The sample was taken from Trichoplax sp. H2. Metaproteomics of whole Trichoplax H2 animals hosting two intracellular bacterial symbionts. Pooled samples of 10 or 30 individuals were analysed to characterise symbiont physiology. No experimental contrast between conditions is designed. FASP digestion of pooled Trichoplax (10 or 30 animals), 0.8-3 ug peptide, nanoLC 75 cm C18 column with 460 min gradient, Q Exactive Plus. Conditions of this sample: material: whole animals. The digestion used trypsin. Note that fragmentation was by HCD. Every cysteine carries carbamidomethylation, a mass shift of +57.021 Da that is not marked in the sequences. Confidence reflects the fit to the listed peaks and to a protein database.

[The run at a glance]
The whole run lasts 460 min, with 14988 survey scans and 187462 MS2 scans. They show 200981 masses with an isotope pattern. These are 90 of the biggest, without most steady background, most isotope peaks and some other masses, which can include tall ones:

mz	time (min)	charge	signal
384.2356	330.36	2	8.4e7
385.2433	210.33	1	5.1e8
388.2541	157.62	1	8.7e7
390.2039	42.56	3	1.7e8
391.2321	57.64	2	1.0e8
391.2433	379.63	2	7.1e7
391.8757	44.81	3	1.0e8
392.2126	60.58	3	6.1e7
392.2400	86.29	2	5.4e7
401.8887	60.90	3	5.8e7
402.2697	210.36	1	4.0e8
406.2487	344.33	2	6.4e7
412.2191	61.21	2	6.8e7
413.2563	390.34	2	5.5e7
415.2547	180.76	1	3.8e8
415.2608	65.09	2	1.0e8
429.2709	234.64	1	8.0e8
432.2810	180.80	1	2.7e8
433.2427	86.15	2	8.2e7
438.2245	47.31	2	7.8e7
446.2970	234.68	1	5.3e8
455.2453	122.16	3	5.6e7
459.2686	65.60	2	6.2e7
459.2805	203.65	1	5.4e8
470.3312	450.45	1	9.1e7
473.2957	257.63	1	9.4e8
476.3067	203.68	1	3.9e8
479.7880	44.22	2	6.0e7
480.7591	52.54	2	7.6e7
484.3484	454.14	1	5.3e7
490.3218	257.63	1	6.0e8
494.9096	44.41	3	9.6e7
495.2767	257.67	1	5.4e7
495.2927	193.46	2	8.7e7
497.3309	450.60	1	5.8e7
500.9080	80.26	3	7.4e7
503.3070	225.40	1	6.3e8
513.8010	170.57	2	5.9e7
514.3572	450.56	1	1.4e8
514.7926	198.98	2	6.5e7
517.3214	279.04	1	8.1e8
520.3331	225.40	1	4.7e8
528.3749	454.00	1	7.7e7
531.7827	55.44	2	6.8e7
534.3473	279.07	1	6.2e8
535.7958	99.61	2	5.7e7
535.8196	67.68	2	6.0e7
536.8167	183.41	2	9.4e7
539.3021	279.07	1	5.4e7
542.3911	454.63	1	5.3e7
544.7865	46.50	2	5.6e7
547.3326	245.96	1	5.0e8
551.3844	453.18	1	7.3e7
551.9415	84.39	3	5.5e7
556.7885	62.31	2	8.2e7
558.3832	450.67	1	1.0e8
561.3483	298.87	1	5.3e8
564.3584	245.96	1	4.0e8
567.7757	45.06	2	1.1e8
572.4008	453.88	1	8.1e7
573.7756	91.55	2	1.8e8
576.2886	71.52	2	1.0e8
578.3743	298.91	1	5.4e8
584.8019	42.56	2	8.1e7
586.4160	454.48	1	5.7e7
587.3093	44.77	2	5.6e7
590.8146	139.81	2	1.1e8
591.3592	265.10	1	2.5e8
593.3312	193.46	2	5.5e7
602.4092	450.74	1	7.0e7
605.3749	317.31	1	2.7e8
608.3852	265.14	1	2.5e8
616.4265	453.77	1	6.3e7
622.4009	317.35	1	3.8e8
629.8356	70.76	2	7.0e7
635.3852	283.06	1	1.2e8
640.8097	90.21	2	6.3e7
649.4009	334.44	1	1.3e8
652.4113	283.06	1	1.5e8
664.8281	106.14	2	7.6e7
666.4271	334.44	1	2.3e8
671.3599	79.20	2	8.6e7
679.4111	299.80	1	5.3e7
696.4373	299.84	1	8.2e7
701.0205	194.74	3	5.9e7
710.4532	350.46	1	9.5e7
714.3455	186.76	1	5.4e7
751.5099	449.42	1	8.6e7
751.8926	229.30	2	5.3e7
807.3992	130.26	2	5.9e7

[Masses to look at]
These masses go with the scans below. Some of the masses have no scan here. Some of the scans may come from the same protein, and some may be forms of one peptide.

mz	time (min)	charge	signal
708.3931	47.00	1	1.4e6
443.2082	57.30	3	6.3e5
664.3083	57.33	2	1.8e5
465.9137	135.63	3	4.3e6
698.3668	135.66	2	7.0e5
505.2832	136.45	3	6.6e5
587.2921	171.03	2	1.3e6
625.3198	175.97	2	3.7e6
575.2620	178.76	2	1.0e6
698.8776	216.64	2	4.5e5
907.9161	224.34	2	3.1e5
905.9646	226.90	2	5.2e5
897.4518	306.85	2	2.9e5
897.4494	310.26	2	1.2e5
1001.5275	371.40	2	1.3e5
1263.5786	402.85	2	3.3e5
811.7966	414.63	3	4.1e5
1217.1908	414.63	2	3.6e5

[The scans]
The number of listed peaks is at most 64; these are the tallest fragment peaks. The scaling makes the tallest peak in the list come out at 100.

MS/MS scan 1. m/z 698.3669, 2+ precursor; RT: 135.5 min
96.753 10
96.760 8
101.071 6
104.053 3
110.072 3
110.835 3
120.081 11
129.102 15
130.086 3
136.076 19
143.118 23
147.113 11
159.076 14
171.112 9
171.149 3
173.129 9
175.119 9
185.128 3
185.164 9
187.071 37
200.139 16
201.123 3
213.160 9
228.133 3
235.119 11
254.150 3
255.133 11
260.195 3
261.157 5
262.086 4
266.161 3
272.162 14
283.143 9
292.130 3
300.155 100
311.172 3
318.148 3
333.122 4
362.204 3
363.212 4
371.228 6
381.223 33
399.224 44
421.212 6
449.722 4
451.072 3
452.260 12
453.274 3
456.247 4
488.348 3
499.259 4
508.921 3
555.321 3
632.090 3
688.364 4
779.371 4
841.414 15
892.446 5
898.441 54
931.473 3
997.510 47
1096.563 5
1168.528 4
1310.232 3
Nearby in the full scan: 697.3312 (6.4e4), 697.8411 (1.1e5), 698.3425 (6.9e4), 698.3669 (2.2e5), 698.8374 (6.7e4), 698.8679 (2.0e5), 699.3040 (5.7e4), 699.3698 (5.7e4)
Fragment annotation:
m/z 110.072: immonium H
m/z 129.102: y1-H2O
m/z 130.086: y1-NH3
m/z 136.076: immonium Y
m/z 147.113: y1
m/z 159.076: a2
m/z 185.128: internal-AL
m/z 185.164: internal-LV-CO
m/z 187.071: b2
m/z 213.160: internal-LV
m/z 235.119: internal-PH
m/z 254.150: internal-VGP
m/z 266.161: y2-H2O
m/z 272.162: a3
m/z 300.155: b3
m/z 363.212: y3-H2O
m/z 371.228: a4
m/z 381.223: y3
m/z 399.224: b4
m/z 421.212: y7++
m/z 449.722: y8++
m/z 452.260: y4
m/z 499.259: y9++
m/z 841.414: y7
m/z 898.441: y8
m/z 997.510: y9
Hits:
- DALVVGPYEAPHK: 99%

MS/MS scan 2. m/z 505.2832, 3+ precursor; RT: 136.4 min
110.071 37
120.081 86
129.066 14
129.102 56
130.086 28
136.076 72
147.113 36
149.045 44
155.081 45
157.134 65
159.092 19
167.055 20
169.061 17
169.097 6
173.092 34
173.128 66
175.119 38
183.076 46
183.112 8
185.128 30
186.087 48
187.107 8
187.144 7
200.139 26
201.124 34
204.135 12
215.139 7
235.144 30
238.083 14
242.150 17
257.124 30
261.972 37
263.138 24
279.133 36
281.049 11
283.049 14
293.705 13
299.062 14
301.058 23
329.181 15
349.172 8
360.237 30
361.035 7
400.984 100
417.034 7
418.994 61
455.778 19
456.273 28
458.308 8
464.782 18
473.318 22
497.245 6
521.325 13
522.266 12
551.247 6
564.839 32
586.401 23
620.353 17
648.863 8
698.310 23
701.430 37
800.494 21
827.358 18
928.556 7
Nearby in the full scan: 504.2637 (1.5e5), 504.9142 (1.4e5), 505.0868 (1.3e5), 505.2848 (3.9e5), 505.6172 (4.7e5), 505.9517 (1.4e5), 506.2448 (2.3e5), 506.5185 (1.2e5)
Fragment annotation:
m/z 129.102: y1-H2O
m/z 130.086: y1-NH3
m/z 147.113: y1
m/z 173.092: a2
m/z 183.076: b2-H2O
m/z 257.124: internal-AGQ
m/z 293.705: y5++
m/z 329.181: internal-QSL
m/z 360.237: y3
m/z 455.778: y8-H2O++
m/z 456.273: y8-NH3++
m/z 464.782: y8++
m/z 473.318: y4
m/z 521.325: y9++
m/z 564.839: y10++
m/z 586.401: y5
m/z 620.353: y11-NH3++
m/z 648.863: y12-NH3++
m/z 701.430: y6
m/z 800.494: y7
m/z 928.556: y8
Hits:
- EAGQSLQVDLIGRK: 99%

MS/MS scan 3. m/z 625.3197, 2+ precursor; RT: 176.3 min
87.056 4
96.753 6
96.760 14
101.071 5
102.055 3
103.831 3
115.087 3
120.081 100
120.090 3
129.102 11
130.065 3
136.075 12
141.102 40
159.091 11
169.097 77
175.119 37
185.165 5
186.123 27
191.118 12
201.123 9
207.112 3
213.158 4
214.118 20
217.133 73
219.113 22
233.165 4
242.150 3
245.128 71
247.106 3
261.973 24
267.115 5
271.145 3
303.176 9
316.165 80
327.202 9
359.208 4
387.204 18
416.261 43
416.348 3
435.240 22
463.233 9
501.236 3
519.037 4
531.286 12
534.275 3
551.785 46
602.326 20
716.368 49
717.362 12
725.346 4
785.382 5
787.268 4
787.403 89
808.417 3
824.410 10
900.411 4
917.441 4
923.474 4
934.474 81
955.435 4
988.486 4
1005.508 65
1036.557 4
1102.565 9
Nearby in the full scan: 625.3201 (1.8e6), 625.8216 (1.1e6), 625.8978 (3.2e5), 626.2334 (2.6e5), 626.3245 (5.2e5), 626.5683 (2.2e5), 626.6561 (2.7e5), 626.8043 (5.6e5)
Fragment annotation:
m/z 87.056: immonium N
m/z 101.071: immonium Q
m/z 120.081: immonium F
m/z 141.102: internal-PA-CO
m/z 169.097: internal-PA
m/z 175.119: y1
m/z 191.118: internal-AF-CO
m/z 217.133: a2
m/z 219.113: internal-AF
m/z 242.150: internal-IQ
m/z 245.128: b2
m/z 303.176: y2
m/z 316.165: b3
m/z 387.204: internal-PAFA
m/z 416.261: y3
m/z 435.240: a4
m/z 463.233: b4
m/z 531.286: y4
m/z 534.275: b5
m/z 551.785: y10++
m/z 602.326: y5
m/z 716.368: y6
m/z 787.403: y7
m/z 917.441: y8-NH3
m/z 934.474: y8
m/z 988.486: y9-NH3
m/z 1005.508: y9
m/z 1102.565: y10
Hits:
- FPAFANADIQR: 99%

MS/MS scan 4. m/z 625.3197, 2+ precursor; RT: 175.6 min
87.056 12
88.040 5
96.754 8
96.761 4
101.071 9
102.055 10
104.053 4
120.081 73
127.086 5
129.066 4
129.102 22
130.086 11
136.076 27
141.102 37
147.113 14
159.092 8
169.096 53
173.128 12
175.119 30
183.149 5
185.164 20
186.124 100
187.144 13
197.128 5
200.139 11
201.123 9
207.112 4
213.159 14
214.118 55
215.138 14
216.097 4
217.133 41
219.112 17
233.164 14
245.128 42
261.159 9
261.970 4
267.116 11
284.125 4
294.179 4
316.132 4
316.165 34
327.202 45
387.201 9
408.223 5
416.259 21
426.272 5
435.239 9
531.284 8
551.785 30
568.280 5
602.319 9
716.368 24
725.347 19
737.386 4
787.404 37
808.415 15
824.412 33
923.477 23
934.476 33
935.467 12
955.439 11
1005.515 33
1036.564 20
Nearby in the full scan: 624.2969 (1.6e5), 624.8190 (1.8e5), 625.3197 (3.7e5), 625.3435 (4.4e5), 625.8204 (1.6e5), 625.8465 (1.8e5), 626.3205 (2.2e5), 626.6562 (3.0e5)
Same precursor as scan 3. The peaks in common include scan 3's y3, y4, y5, y6, y7, y8, y9 and y10++.
Fragment annotation:
m/z 87.056: immonium N
m/z 88.040: immonium D
m/z 101.071: immonium Q
m/z 120.081: immonium F
m/z 175.119: y1
m/z 217.133: a2
m/z 245.128: b2
m/z 316.165: b3
m/z 387.201: internal-PAFA
m/z 416.259: y3
m/z 531.284: y4
m/z 551.785: y10++
m/z 602.319: y5
m/z 716.368: y6
m/z 787.404: y7
m/z 934.476: y8
m/z 1005.515: y9
Hits:
- FPAFANADIQR: 99%
Likely interfering peptide: NVLVVTTDNFK [z=2] - y1 147.113, b2 214.118, y2 294.179, b3 327.202, y3 408.223, b4 426.272, y6 725.347, y7 824.412, y8 923.477, y9 1036.564

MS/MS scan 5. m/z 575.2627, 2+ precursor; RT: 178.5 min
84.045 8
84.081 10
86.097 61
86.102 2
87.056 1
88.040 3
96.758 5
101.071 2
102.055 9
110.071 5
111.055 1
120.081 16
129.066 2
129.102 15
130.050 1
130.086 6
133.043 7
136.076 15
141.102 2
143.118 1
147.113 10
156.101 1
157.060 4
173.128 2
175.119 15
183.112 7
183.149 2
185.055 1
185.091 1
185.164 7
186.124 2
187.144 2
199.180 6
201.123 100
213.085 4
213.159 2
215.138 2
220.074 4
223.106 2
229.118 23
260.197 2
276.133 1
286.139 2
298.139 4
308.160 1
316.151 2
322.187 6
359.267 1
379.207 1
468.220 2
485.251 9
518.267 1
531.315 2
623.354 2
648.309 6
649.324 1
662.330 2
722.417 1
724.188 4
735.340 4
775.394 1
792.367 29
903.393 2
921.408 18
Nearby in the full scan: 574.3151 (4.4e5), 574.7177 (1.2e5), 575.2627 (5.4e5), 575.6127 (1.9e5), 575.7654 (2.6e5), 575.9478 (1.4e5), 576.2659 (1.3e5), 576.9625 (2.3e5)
Fragment annotation:
m/z 84.045: immonium E-H2O
m/z 86.097: immonium L/I
m/z 88.040: a1
m/z 102.055: immonium E
m/z 120.081: immonium F
m/z 136.076: immonium Y
m/z 175.119: y1
m/z 201.123: a2
m/z 229.118: b2
m/z 316.151: y4-NH3++
m/z 322.187: y2
m/z 468.220: y3-NH3
m/z 485.251: y3
m/z 648.309: y4
m/z 735.340: y5
m/z 792.367: y6
m/z 903.393: y7-H2O
m/z 921.408: y7
Hits:
- DLEGSYYFR: 99%

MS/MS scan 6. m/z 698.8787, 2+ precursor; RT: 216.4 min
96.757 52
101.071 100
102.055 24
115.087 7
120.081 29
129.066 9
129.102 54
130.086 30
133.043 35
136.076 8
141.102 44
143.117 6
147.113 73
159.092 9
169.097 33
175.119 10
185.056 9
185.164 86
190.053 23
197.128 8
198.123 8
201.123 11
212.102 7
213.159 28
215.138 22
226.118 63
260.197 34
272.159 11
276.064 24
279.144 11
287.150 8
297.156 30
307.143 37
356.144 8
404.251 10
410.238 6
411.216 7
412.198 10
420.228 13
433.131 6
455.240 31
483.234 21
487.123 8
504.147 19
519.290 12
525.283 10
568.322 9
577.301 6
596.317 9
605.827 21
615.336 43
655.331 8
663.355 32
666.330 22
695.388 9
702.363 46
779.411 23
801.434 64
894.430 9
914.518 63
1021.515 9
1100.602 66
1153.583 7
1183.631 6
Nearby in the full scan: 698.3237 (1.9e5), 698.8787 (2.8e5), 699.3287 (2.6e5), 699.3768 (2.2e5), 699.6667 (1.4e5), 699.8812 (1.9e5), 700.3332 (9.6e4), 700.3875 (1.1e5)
Fragment annotation:
m/z 101.071: immonium Q
m/z 102.055: immonium E
m/z 129.102: y1-H2O
m/z 130.086: y1-NH3
m/z 141.102: a2
m/z 147.113: y1
m/z 159.092: immonium W
m/z 169.097: b2
m/z 185.164: internal-IV-CO
m/z 198.123: internal-PQ-CO
m/z 213.159: internal-IV
m/z 226.118: internal-PQ
m/z 260.197: y2
m/z 279.144: b3-H2O
m/z 297.156: b3
m/z 356.144: internal-PEE
m/z 412.198: internal-PQW
m/z 455.240: a4
m/z 483.234: b4
m/z 525.283: internal-PQWI
m/z 568.322: a5
m/z 596.317: b5
m/z 605.827: y10-H2O++
m/z 615.336: y5
m/z 663.355: y11++
m/z 695.388: b6
m/z 702.363: y6
m/z 801.434: y7
m/z 914.518: y8
m/z 1100.602: y9
Hits:
- APQWIVSPEEIK: 99%
Likely interfering peptide: CDNNILM[Oxidation]VLCK [z=2] - b2 276.064, y2 307.143, y3 420.228, b4 504.147, y5 666.330, y6 779.411

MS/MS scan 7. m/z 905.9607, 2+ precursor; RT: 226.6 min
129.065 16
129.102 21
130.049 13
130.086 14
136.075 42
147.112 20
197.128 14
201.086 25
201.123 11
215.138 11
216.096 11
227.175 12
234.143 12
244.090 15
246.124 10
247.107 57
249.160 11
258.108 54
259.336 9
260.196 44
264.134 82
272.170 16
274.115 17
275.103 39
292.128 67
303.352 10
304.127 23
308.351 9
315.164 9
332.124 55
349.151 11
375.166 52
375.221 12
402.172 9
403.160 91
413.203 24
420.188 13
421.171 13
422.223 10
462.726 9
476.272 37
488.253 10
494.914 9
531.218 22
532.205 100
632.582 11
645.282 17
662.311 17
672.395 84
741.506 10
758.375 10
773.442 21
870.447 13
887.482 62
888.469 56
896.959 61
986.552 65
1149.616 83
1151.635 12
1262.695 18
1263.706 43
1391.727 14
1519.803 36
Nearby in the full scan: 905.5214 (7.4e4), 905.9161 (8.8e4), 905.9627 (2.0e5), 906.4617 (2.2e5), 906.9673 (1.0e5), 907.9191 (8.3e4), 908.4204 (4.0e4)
Fragment annotation:
m/z 129.065: internal-GA
m/z 129.102: y1-H2O
m/z 130.086: y1-NH3
m/z 136.075: immonium Y
m/z 147.112: y1
m/z 197.128: internal-PV
m/z 201.086: internal-AE
m/z 201.123: internal-VT
m/z 216.096: internal-NT
m/z 258.108: internal-GAE
m/z 260.196: y2
m/z 264.134: a2
m/z 274.115: b2-H2O
m/z 275.103: b2-NH3
m/z 292.128: b2
m/z 315.164: internal-VNT
m/z 332.124: b3-NH3
m/z 349.151: b3
m/z 375.221: y3
m/z 402.172: b4-H2O
m/z 403.160: b4-NH3
m/z 413.203: internal-PVTD
m/z 420.188: b4
m/z 421.171: internal-YGAE
m/z 476.272: y4
m/z 531.218: b5-H2O
m/z 532.205: b5-NH3
m/z 645.282: b6-NH3
m/z 662.311: b6
m/z 672.395: y6
m/z 773.442: y7
m/z 870.447: y8-NH3
m/z 887.482: y8
m/z 896.959: precursor-H2O++
m/z 986.552: y9
m/z 1149.616: y10
m/z 1262.695: y11
m/z 1391.727: y12
m/z 1519.803: y14
Hits:
- QYGAEIYVNTPVTDLK: 99%

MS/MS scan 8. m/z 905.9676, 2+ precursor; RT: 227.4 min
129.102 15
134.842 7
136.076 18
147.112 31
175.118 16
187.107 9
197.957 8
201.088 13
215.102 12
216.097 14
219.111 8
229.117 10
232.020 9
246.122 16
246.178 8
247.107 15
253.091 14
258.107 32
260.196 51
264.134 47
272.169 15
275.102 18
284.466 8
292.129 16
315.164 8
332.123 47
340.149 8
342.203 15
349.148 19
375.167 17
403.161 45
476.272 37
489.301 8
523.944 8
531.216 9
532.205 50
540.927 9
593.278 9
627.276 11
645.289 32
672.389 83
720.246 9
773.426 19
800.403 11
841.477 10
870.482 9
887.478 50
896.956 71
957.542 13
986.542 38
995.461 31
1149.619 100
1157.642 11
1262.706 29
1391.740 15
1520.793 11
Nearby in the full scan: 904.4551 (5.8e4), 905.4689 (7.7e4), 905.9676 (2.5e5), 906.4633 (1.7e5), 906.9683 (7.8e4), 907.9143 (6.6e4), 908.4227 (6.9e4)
The same precursor as scan 7. Recurring here: that scan's y4, y6, y7, y8, y9, y10, y11 and y12.
Fragment annotation:
m/z 129.102: y1-H2O
m/z 136.076: immonium Y
m/z 147.112: y1
m/z 201.088: internal-AE
m/z 216.097: internal-NT
m/z 229.117: internal-DL
m/z 258.107: internal-GAE
m/z 260.196: y2
m/z 264.134: a2
m/z 275.102: b2-NH3
m/z 292.129: b2
m/z 315.164: internal-VNT
m/z 332.123: b3-NH3
m/z 349.148: b3
m/z 403.161: b4-NH3
m/z 476.272: y4
m/z 531.216: b5-H2O
m/z 532.205: b5-NH3
m/z 645.289: b6-NH3
m/z 672.389: y6
m/z 773.426: y7
m/z 887.478: y8
m/z 896.956: precursor-H2O++
m/z 986.542: y9
m/z 1149.619: y10
m/z 1262.706: y11
m/z 1391.740: y12
Hits:
- QYGAEIYVNTPVTDLK: 99%

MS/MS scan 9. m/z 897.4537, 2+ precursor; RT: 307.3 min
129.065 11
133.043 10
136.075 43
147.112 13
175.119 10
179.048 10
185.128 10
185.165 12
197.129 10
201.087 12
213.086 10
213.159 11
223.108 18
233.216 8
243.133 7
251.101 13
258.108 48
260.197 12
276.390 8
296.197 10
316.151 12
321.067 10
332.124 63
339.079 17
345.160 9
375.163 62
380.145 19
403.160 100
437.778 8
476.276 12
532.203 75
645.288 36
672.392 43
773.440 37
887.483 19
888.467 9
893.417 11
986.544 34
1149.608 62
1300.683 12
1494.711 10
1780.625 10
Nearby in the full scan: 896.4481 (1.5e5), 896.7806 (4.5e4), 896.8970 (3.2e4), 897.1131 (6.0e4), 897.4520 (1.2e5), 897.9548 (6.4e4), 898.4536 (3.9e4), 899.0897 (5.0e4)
Compared with scan 7, this peptide measures about 17.01 Da lighter. Recurring here: that scan's y1, y2, y4, y6, y7, y8, y9 and y10. Shifted by that mass: that scan's b6 to 645.288.
Fragment annotation:
m/z 129.065: internal-GA
m/z 136.075: immonium Y
m/z 147.112: y1
m/z 197.129: internal-PV
m/z 201.087: internal-AE
m/z 243.133: internal-EI
m/z 258.108: internal-GAE
m/z 260.197: y2
m/z 316.151: internal-VTD
m/z 332.124: b3
m/z 375.163: a4
m/z 403.160: b4
m/z 476.276: y4
m/z 532.203: b5
m/z 645.288: b6
m/z 672.392: y6
m/z 773.440: y7
m/z 887.483: y8
m/z 986.544: y9
m/z 1149.608: y10
Hits:
- [Gln->pyro-Glu]-QYGAEIYVNTPVTDLK: 99%

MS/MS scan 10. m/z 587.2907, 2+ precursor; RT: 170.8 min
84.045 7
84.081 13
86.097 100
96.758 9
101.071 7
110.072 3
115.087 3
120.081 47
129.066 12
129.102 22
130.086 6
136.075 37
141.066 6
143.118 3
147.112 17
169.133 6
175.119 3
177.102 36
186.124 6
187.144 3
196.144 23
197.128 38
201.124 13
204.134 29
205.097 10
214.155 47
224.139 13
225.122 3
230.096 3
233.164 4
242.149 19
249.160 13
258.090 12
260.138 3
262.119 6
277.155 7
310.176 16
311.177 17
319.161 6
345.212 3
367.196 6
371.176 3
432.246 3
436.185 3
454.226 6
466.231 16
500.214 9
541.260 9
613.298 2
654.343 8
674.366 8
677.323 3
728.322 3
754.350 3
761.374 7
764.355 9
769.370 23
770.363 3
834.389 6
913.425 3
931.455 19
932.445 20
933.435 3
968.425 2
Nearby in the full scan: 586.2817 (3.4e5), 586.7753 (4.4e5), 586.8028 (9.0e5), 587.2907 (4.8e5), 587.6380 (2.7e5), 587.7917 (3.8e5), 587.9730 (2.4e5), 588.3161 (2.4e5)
Fragment annotation:
m/z 84.081: immonium K-NH3
m/z 86.097: immonium L/I
m/z 101.071: a2
m/z 129.066: b2
m/z 129.102: y1-H2O
m/z 130.086: y1-NH3
m/z 136.075: immonium Y
m/z 147.112: y1
m/z 186.124: y2-H2O
m/z 201.124: internal-LS
m/z 204.134: y2
m/z 214.155: a3
m/z 224.139: b3-H2O
m/z 242.149: b3
m/z 249.160: internal-LY-CO
m/z 277.155: internal-LY
m/z 319.161: y6-NH3++
m/z 367.196: y3
m/z 454.226: y4
m/z 541.260: y5
m/z 654.343: y6
m/z 769.370: y7
Hits:
- AGLYDLSSYGK: 99%
Likely interfering peptide: GFGFSLQCEK [z=2] - b2 205.097, b3 262.119, y3 436.185, y5 677.323, y6 764.355

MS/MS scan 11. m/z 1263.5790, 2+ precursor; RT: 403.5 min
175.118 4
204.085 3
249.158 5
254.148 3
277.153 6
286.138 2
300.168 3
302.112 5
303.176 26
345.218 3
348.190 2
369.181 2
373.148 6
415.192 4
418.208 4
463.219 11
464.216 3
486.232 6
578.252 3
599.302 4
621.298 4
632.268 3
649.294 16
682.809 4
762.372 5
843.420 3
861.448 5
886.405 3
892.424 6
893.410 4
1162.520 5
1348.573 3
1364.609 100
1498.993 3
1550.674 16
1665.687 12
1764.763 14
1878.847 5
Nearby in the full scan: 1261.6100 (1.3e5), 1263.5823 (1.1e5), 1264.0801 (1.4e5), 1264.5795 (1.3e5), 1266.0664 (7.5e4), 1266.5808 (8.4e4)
Fragment annotation:
m/z 175.118: y1
m/z 249.158: a2
m/z 277.153: b2
m/z 300.168: internal-WI
m/z 302.112: internal-DW
m/z 303.176: y3
m/z 348.190: b3
m/z 373.148: internal-ADW
m/z 415.192: internal-DWI
m/z 418.208: y4
m/z 463.219: b4
m/z 486.232: internal-LADW
m/z 621.298: a5
m/z 649.294: b5
m/z 682.809: y12++
m/z 762.372: b6
m/z 843.420: b7-H2O
m/z 861.448: b7
m/z 892.424: y8
m/z 1162.520: b10
m/z 1364.609: y12
m/z 1550.674: y14
m/z 1665.687: y15
m/z 1764.763: y16
m/z 1878.847: b16
Hits:
- YLADWIVDGEPPYDLMETDGAR: 99%

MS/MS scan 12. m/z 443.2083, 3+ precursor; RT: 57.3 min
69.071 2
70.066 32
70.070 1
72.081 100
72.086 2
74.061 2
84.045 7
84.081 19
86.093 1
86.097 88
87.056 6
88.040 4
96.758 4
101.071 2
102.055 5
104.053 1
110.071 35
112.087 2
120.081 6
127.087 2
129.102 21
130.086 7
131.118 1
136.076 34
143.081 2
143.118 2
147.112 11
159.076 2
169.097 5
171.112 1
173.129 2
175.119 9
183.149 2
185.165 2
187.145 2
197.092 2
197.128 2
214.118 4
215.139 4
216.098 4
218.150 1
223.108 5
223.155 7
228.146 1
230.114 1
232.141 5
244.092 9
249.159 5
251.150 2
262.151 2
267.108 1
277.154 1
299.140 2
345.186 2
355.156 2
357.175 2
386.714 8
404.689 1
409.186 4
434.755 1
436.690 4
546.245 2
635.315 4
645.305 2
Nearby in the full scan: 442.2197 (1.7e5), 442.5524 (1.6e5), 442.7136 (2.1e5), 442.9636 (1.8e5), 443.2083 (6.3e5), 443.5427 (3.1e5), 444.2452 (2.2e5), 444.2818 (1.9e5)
Fragment annotation:
m/z 72.081: immonium V
m/z 84.045: immonium E-H2O
m/z 86.097: immonium L/I
m/z 87.056: immonium N
m/z 102.055: immonium E
m/z 104.053: immonium M
m/z 110.071: immonium H
m/z 112.087: immonium R-NH3
m/z 136.076: immonium Y
m/z 175.119: y1
m/z 197.092: b2-NH3
m/z 214.118: b2
m/z 216.098: internal-NE-CO
m/z 244.092: internal-NE
m/z 249.159: internal-IY-CO
m/z 262.151: y2
m/z 277.154: internal-IY
m/z 345.186: y3-CH4SO
m/z 355.156: y5++
m/z 357.175: internal-NEI
m/z 404.689: y6-CH4SO++
m/z 409.186: y3
m/z 436.690: y6++
m/z 546.245: y4
Hits:
- VNEIYYHM[Oxidation]SR: 99%

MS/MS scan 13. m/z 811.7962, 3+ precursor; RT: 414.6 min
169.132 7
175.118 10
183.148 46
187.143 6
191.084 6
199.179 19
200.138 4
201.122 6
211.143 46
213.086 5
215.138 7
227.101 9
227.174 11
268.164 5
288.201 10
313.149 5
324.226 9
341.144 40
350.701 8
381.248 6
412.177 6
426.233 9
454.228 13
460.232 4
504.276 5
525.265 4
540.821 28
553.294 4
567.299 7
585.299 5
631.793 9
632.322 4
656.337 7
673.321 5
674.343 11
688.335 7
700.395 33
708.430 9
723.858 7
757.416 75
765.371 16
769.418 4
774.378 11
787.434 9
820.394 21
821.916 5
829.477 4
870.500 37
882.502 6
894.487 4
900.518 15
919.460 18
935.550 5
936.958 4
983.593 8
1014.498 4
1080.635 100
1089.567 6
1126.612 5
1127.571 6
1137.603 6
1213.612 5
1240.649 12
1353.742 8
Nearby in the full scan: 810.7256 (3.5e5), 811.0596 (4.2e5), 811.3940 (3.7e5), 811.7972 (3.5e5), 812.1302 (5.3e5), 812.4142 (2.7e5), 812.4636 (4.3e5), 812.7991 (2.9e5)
Fragment annotation:
m/z 175.118: y1
m/z 183.148: internal-PI-CO
m/z 187.143: internal-IT-CO
m/z 199.179: a2
m/z 201.122: internal-IS
m/z 211.143: internal-PI
m/z 215.138: internal-IT
m/z 227.101: internal-PE
m/z 227.174: b2
m/z 268.164: internal-GPI
m/z 288.201: y2
m/z 324.226: internal-IPL
m/z 341.144: internal-PEN
m/z 350.701: y6++
m/z 381.248: internal-PLIG
m/z 412.177: internal-APEN
m/z 454.228: internal-PENI
m/z 504.276: y4
m/z 540.821: y10++
m/z 700.395: y6
m/z 757.416: y7
m/z 829.477: b8
m/z 870.500: y8
m/z 882.502: b9-H2O
m/z 900.518: b9
m/z 1080.635: y10
m/z 1126.612: b11
m/z 1240.649: b12
m/z 1353.742: b13
Hits:
- LISGPITFAPENIPLIGPVSELR: 99%

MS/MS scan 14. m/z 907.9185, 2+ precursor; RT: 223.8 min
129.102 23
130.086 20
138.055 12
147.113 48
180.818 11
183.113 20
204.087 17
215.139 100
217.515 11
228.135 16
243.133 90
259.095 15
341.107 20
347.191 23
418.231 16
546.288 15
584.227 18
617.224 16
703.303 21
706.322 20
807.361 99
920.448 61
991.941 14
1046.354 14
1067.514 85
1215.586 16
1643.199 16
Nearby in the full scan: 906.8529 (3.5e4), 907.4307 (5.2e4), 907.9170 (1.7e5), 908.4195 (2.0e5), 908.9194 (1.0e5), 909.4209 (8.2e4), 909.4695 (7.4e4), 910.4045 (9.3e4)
Fragment annotation:
m/z 129.102: y1-H2O
m/z 130.086: y1-NH3
m/z 147.113: y1
m/z 215.139: a2
m/z 243.133: b2
m/z 347.191: y3
m/z 418.231: y4
m/z 546.288: y6
m/z 584.227: b5-NH3
m/z 706.322: y7
m/z 807.361: y8
m/z 920.448: y9
m/z 1067.514: y10
Hits:
- LEEDNFFLTCGAAAEK: 99%

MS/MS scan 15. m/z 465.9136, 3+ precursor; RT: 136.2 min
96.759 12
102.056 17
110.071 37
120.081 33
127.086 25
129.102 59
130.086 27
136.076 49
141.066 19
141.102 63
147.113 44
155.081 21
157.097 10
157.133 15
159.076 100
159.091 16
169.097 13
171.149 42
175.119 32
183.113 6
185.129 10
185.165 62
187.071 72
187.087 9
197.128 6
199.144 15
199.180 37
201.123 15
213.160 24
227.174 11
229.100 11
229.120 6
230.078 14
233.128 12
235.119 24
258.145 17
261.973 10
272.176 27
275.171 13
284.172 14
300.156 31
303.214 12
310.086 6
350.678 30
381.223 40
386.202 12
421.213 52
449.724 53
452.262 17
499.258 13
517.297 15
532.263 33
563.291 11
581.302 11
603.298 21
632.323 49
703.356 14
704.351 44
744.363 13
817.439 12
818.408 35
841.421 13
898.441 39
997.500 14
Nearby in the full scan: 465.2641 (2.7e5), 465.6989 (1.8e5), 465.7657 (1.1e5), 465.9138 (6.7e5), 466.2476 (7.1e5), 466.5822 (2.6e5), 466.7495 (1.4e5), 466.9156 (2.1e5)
Same neutral mass as scan 1, at another charge. The peaks in common include scan 1's y3, y4, y7, y7++, y8, y8++, y9 and y9++.
Fragment annotation:
m/z 102.056: immonium E
m/z 110.071: immonium H
m/z 129.102: y1-H2O
m/z 130.086: y1-NH3
m/z 136.076: immonium Y
m/z 147.113: y1
m/z 159.076: a2
m/z 187.071: b2
m/z 284.172: y2
m/z 300.156: b3
m/z 381.223: y3
m/z 421.213: y7++
m/z 449.724: y8++
m/z 452.262: y4
m/z 499.258: y9++
m/z 563.291: y5-H2O
m/z 581.302: y5
m/z 744.363: y6
m/z 841.421: y7
m/z 898.441: y8
m/z 997.500: y9
Hits:
- DALVVGPYEAPHK: 99%

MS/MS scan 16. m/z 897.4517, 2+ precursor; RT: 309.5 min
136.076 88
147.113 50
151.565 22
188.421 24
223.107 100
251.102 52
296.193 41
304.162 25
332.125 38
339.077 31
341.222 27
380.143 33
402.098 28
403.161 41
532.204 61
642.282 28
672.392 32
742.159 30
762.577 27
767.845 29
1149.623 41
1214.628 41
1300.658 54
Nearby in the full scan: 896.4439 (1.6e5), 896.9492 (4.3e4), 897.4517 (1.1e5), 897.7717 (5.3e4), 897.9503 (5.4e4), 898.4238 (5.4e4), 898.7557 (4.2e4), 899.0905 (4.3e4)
The same precursor as scan 9, but 2 min later. Recurring here: scan 9's b3, b4, b5, y1, y6 and y10.
Fragment annotation:
m/z 136.076: immonium Y
m/z 147.113: y1
m/z 332.125: b3
m/z 403.161: b4
m/z 532.204: b5
m/z 672.392: y6
m/z 1149.623: y10
Hits:
- [Gln->pyro-Glu]-QYGAEIYVNTPVTDLK: 90%

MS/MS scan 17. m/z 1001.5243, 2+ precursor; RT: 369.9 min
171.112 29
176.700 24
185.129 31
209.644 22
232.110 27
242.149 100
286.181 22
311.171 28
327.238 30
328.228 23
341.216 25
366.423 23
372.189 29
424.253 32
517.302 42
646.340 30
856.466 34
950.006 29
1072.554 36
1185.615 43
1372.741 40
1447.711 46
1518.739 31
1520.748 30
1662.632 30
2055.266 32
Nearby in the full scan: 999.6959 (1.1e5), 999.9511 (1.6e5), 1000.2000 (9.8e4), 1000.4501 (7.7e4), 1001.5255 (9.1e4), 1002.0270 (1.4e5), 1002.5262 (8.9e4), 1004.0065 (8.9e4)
Fragment annotation:
m/z 185.129: b2
m/z 242.149: b3
m/z 517.302: y5
m/z 646.340: y6
m/z 856.466: y8
m/z 1185.615: y11
Hits:
- ALGLEFSVNTNPIEAGLEK: 90%

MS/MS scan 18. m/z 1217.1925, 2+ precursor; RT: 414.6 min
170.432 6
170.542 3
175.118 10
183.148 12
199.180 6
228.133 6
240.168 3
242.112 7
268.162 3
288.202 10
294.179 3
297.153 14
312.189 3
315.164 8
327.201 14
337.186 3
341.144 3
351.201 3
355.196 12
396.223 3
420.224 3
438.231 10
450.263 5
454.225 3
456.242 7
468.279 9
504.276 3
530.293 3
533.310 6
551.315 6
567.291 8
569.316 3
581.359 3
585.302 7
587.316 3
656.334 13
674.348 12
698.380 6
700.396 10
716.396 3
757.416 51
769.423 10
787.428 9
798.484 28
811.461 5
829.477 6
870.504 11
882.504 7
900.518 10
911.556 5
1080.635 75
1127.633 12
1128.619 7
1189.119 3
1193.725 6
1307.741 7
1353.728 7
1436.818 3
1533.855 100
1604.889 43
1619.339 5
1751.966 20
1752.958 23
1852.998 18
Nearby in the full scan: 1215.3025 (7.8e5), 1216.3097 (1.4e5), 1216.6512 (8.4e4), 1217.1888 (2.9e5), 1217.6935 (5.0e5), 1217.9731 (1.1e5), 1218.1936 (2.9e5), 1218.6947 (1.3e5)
Same neutral mass as scan 13, at another charge and at about the same time. The peaks in common include scan 13's b13, y1, y2, y4, y6, y7, y8 and y10.
Fragment annotation:
m/z 175.118: y1
m/z 199.180: a2
m/z 228.133: internal-NI
m/z 242.112: internal-SGP
m/z 268.162: internal-GPI
m/z 288.202: y2
m/z 294.179: internal-PIT-H2O
m/z 312.189: internal-PIT
m/z 341.144: internal-PEN
m/z 355.196: internal-ISGP
m/z 450.263: b5-H2O
m/z 454.225: internal-PENI
m/z 468.279: b5
m/z 504.276: y4
m/z 530.293: internal-PITFA
m/z 581.359: b6
m/z 700.396: y6
m/z 757.416: y7
m/z 811.461: b8-H2O
m/z 829.477: b8
m/z 870.504: y8
m/z 882.504: b9-H2O
m/z 900.518: b9
m/z 1080.635: y10
m/z 1193.725: y11
m/z 1353.728: b13
m/z 1436.818: y13
m/z 1533.855: y14
m/z 1604.889: y15
m/z 1751.966: y16
m/z 1752.958: y16 isotope
m/z 1852.998: y17
Hits:
- LISGPITFAPENIPLIGPVSELR: 99%

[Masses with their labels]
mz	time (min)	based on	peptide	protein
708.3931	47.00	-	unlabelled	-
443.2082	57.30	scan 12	VNEIYYHM[Oxidation]SR	Dimethylglycine dehydrogenase (B3RR61)
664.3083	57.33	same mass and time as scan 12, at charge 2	VNEIYYHM[Oxidation]SR	Dimethylglycine dehydrogenase (B3RR61)
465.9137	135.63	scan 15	DALVVGPYEAPHK	Dimethylglycine dehydrogenase (B3RR61)
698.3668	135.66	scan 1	DALVVGPYEAPHK	Dimethylglycine dehydrogenase (B3RR61)
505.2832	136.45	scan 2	EAGQSLQVDLIGRK	Dimethylglycine dehydrogenase (B3RR61)
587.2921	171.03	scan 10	AGLYDLSSYGK	Dimethylglycine dehydrogenase (B3RR61)
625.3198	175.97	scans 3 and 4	FPAFANADIQR	Dimethylglycine dehydrogenase (B3RR61)
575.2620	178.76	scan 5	DLEGSYYFR	Dimethylglycine dehydrogenase (B3RR61)
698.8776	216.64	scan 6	APQWIVSPEEIK	Dimethylglycine dehydrogenase (B3RR61)
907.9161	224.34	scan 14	LEEDNFFLTCGAAAEK	Dimethylglycine dehydrogenase (B3RR61)
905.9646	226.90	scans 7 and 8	QYGAEIYVNTPVTDLK	Dimethylglycine dehydrogenase (B3RR61)
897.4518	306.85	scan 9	[Gln->pyro-Glu]-QYGAEIYVNTPVTDLK	Dimethylglycine dehydrogenase (B3RR61)
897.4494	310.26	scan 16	[Gln->pyro-Glu]-QYGAEIYVNTPVTDLK	Dimethylglycine dehydrogenase (B3RR61)
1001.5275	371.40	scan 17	ALGLEFSVNTNPIEAGLEK	Dimethylglycine dehydrogenase (B3RR61)
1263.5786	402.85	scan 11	YLADWIVDGEPPYDLMETDGAR	Dimethylglycine dehydrogenase (B3RR61)
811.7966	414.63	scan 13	LISGPITFAPENIPLIGPVSELR	Dimethylglycine dehydrogenase (B3RR61)
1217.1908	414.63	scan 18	LISGPITFAPENIPLIGPVSELR	Dimethylglycine dehydrogenase (B3RR61)

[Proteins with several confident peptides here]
- Scans 1, 2, 3, 4, 5, 6, 7, 8, 9, 10, 11, 12, 13, 14, 15, 16, 17 and 18: 12 peptides of Dimethylglycine dehydrogenase (TRIADDRAFT_54121, B3RR61, Trichoplax adhaerens). These scans cover residues 166-175, 181-192, 230-245, 315-323, 327-339, 378-411, 432-453, 552-562, 609-624, 748-766 and 845-858 of its 870 residues.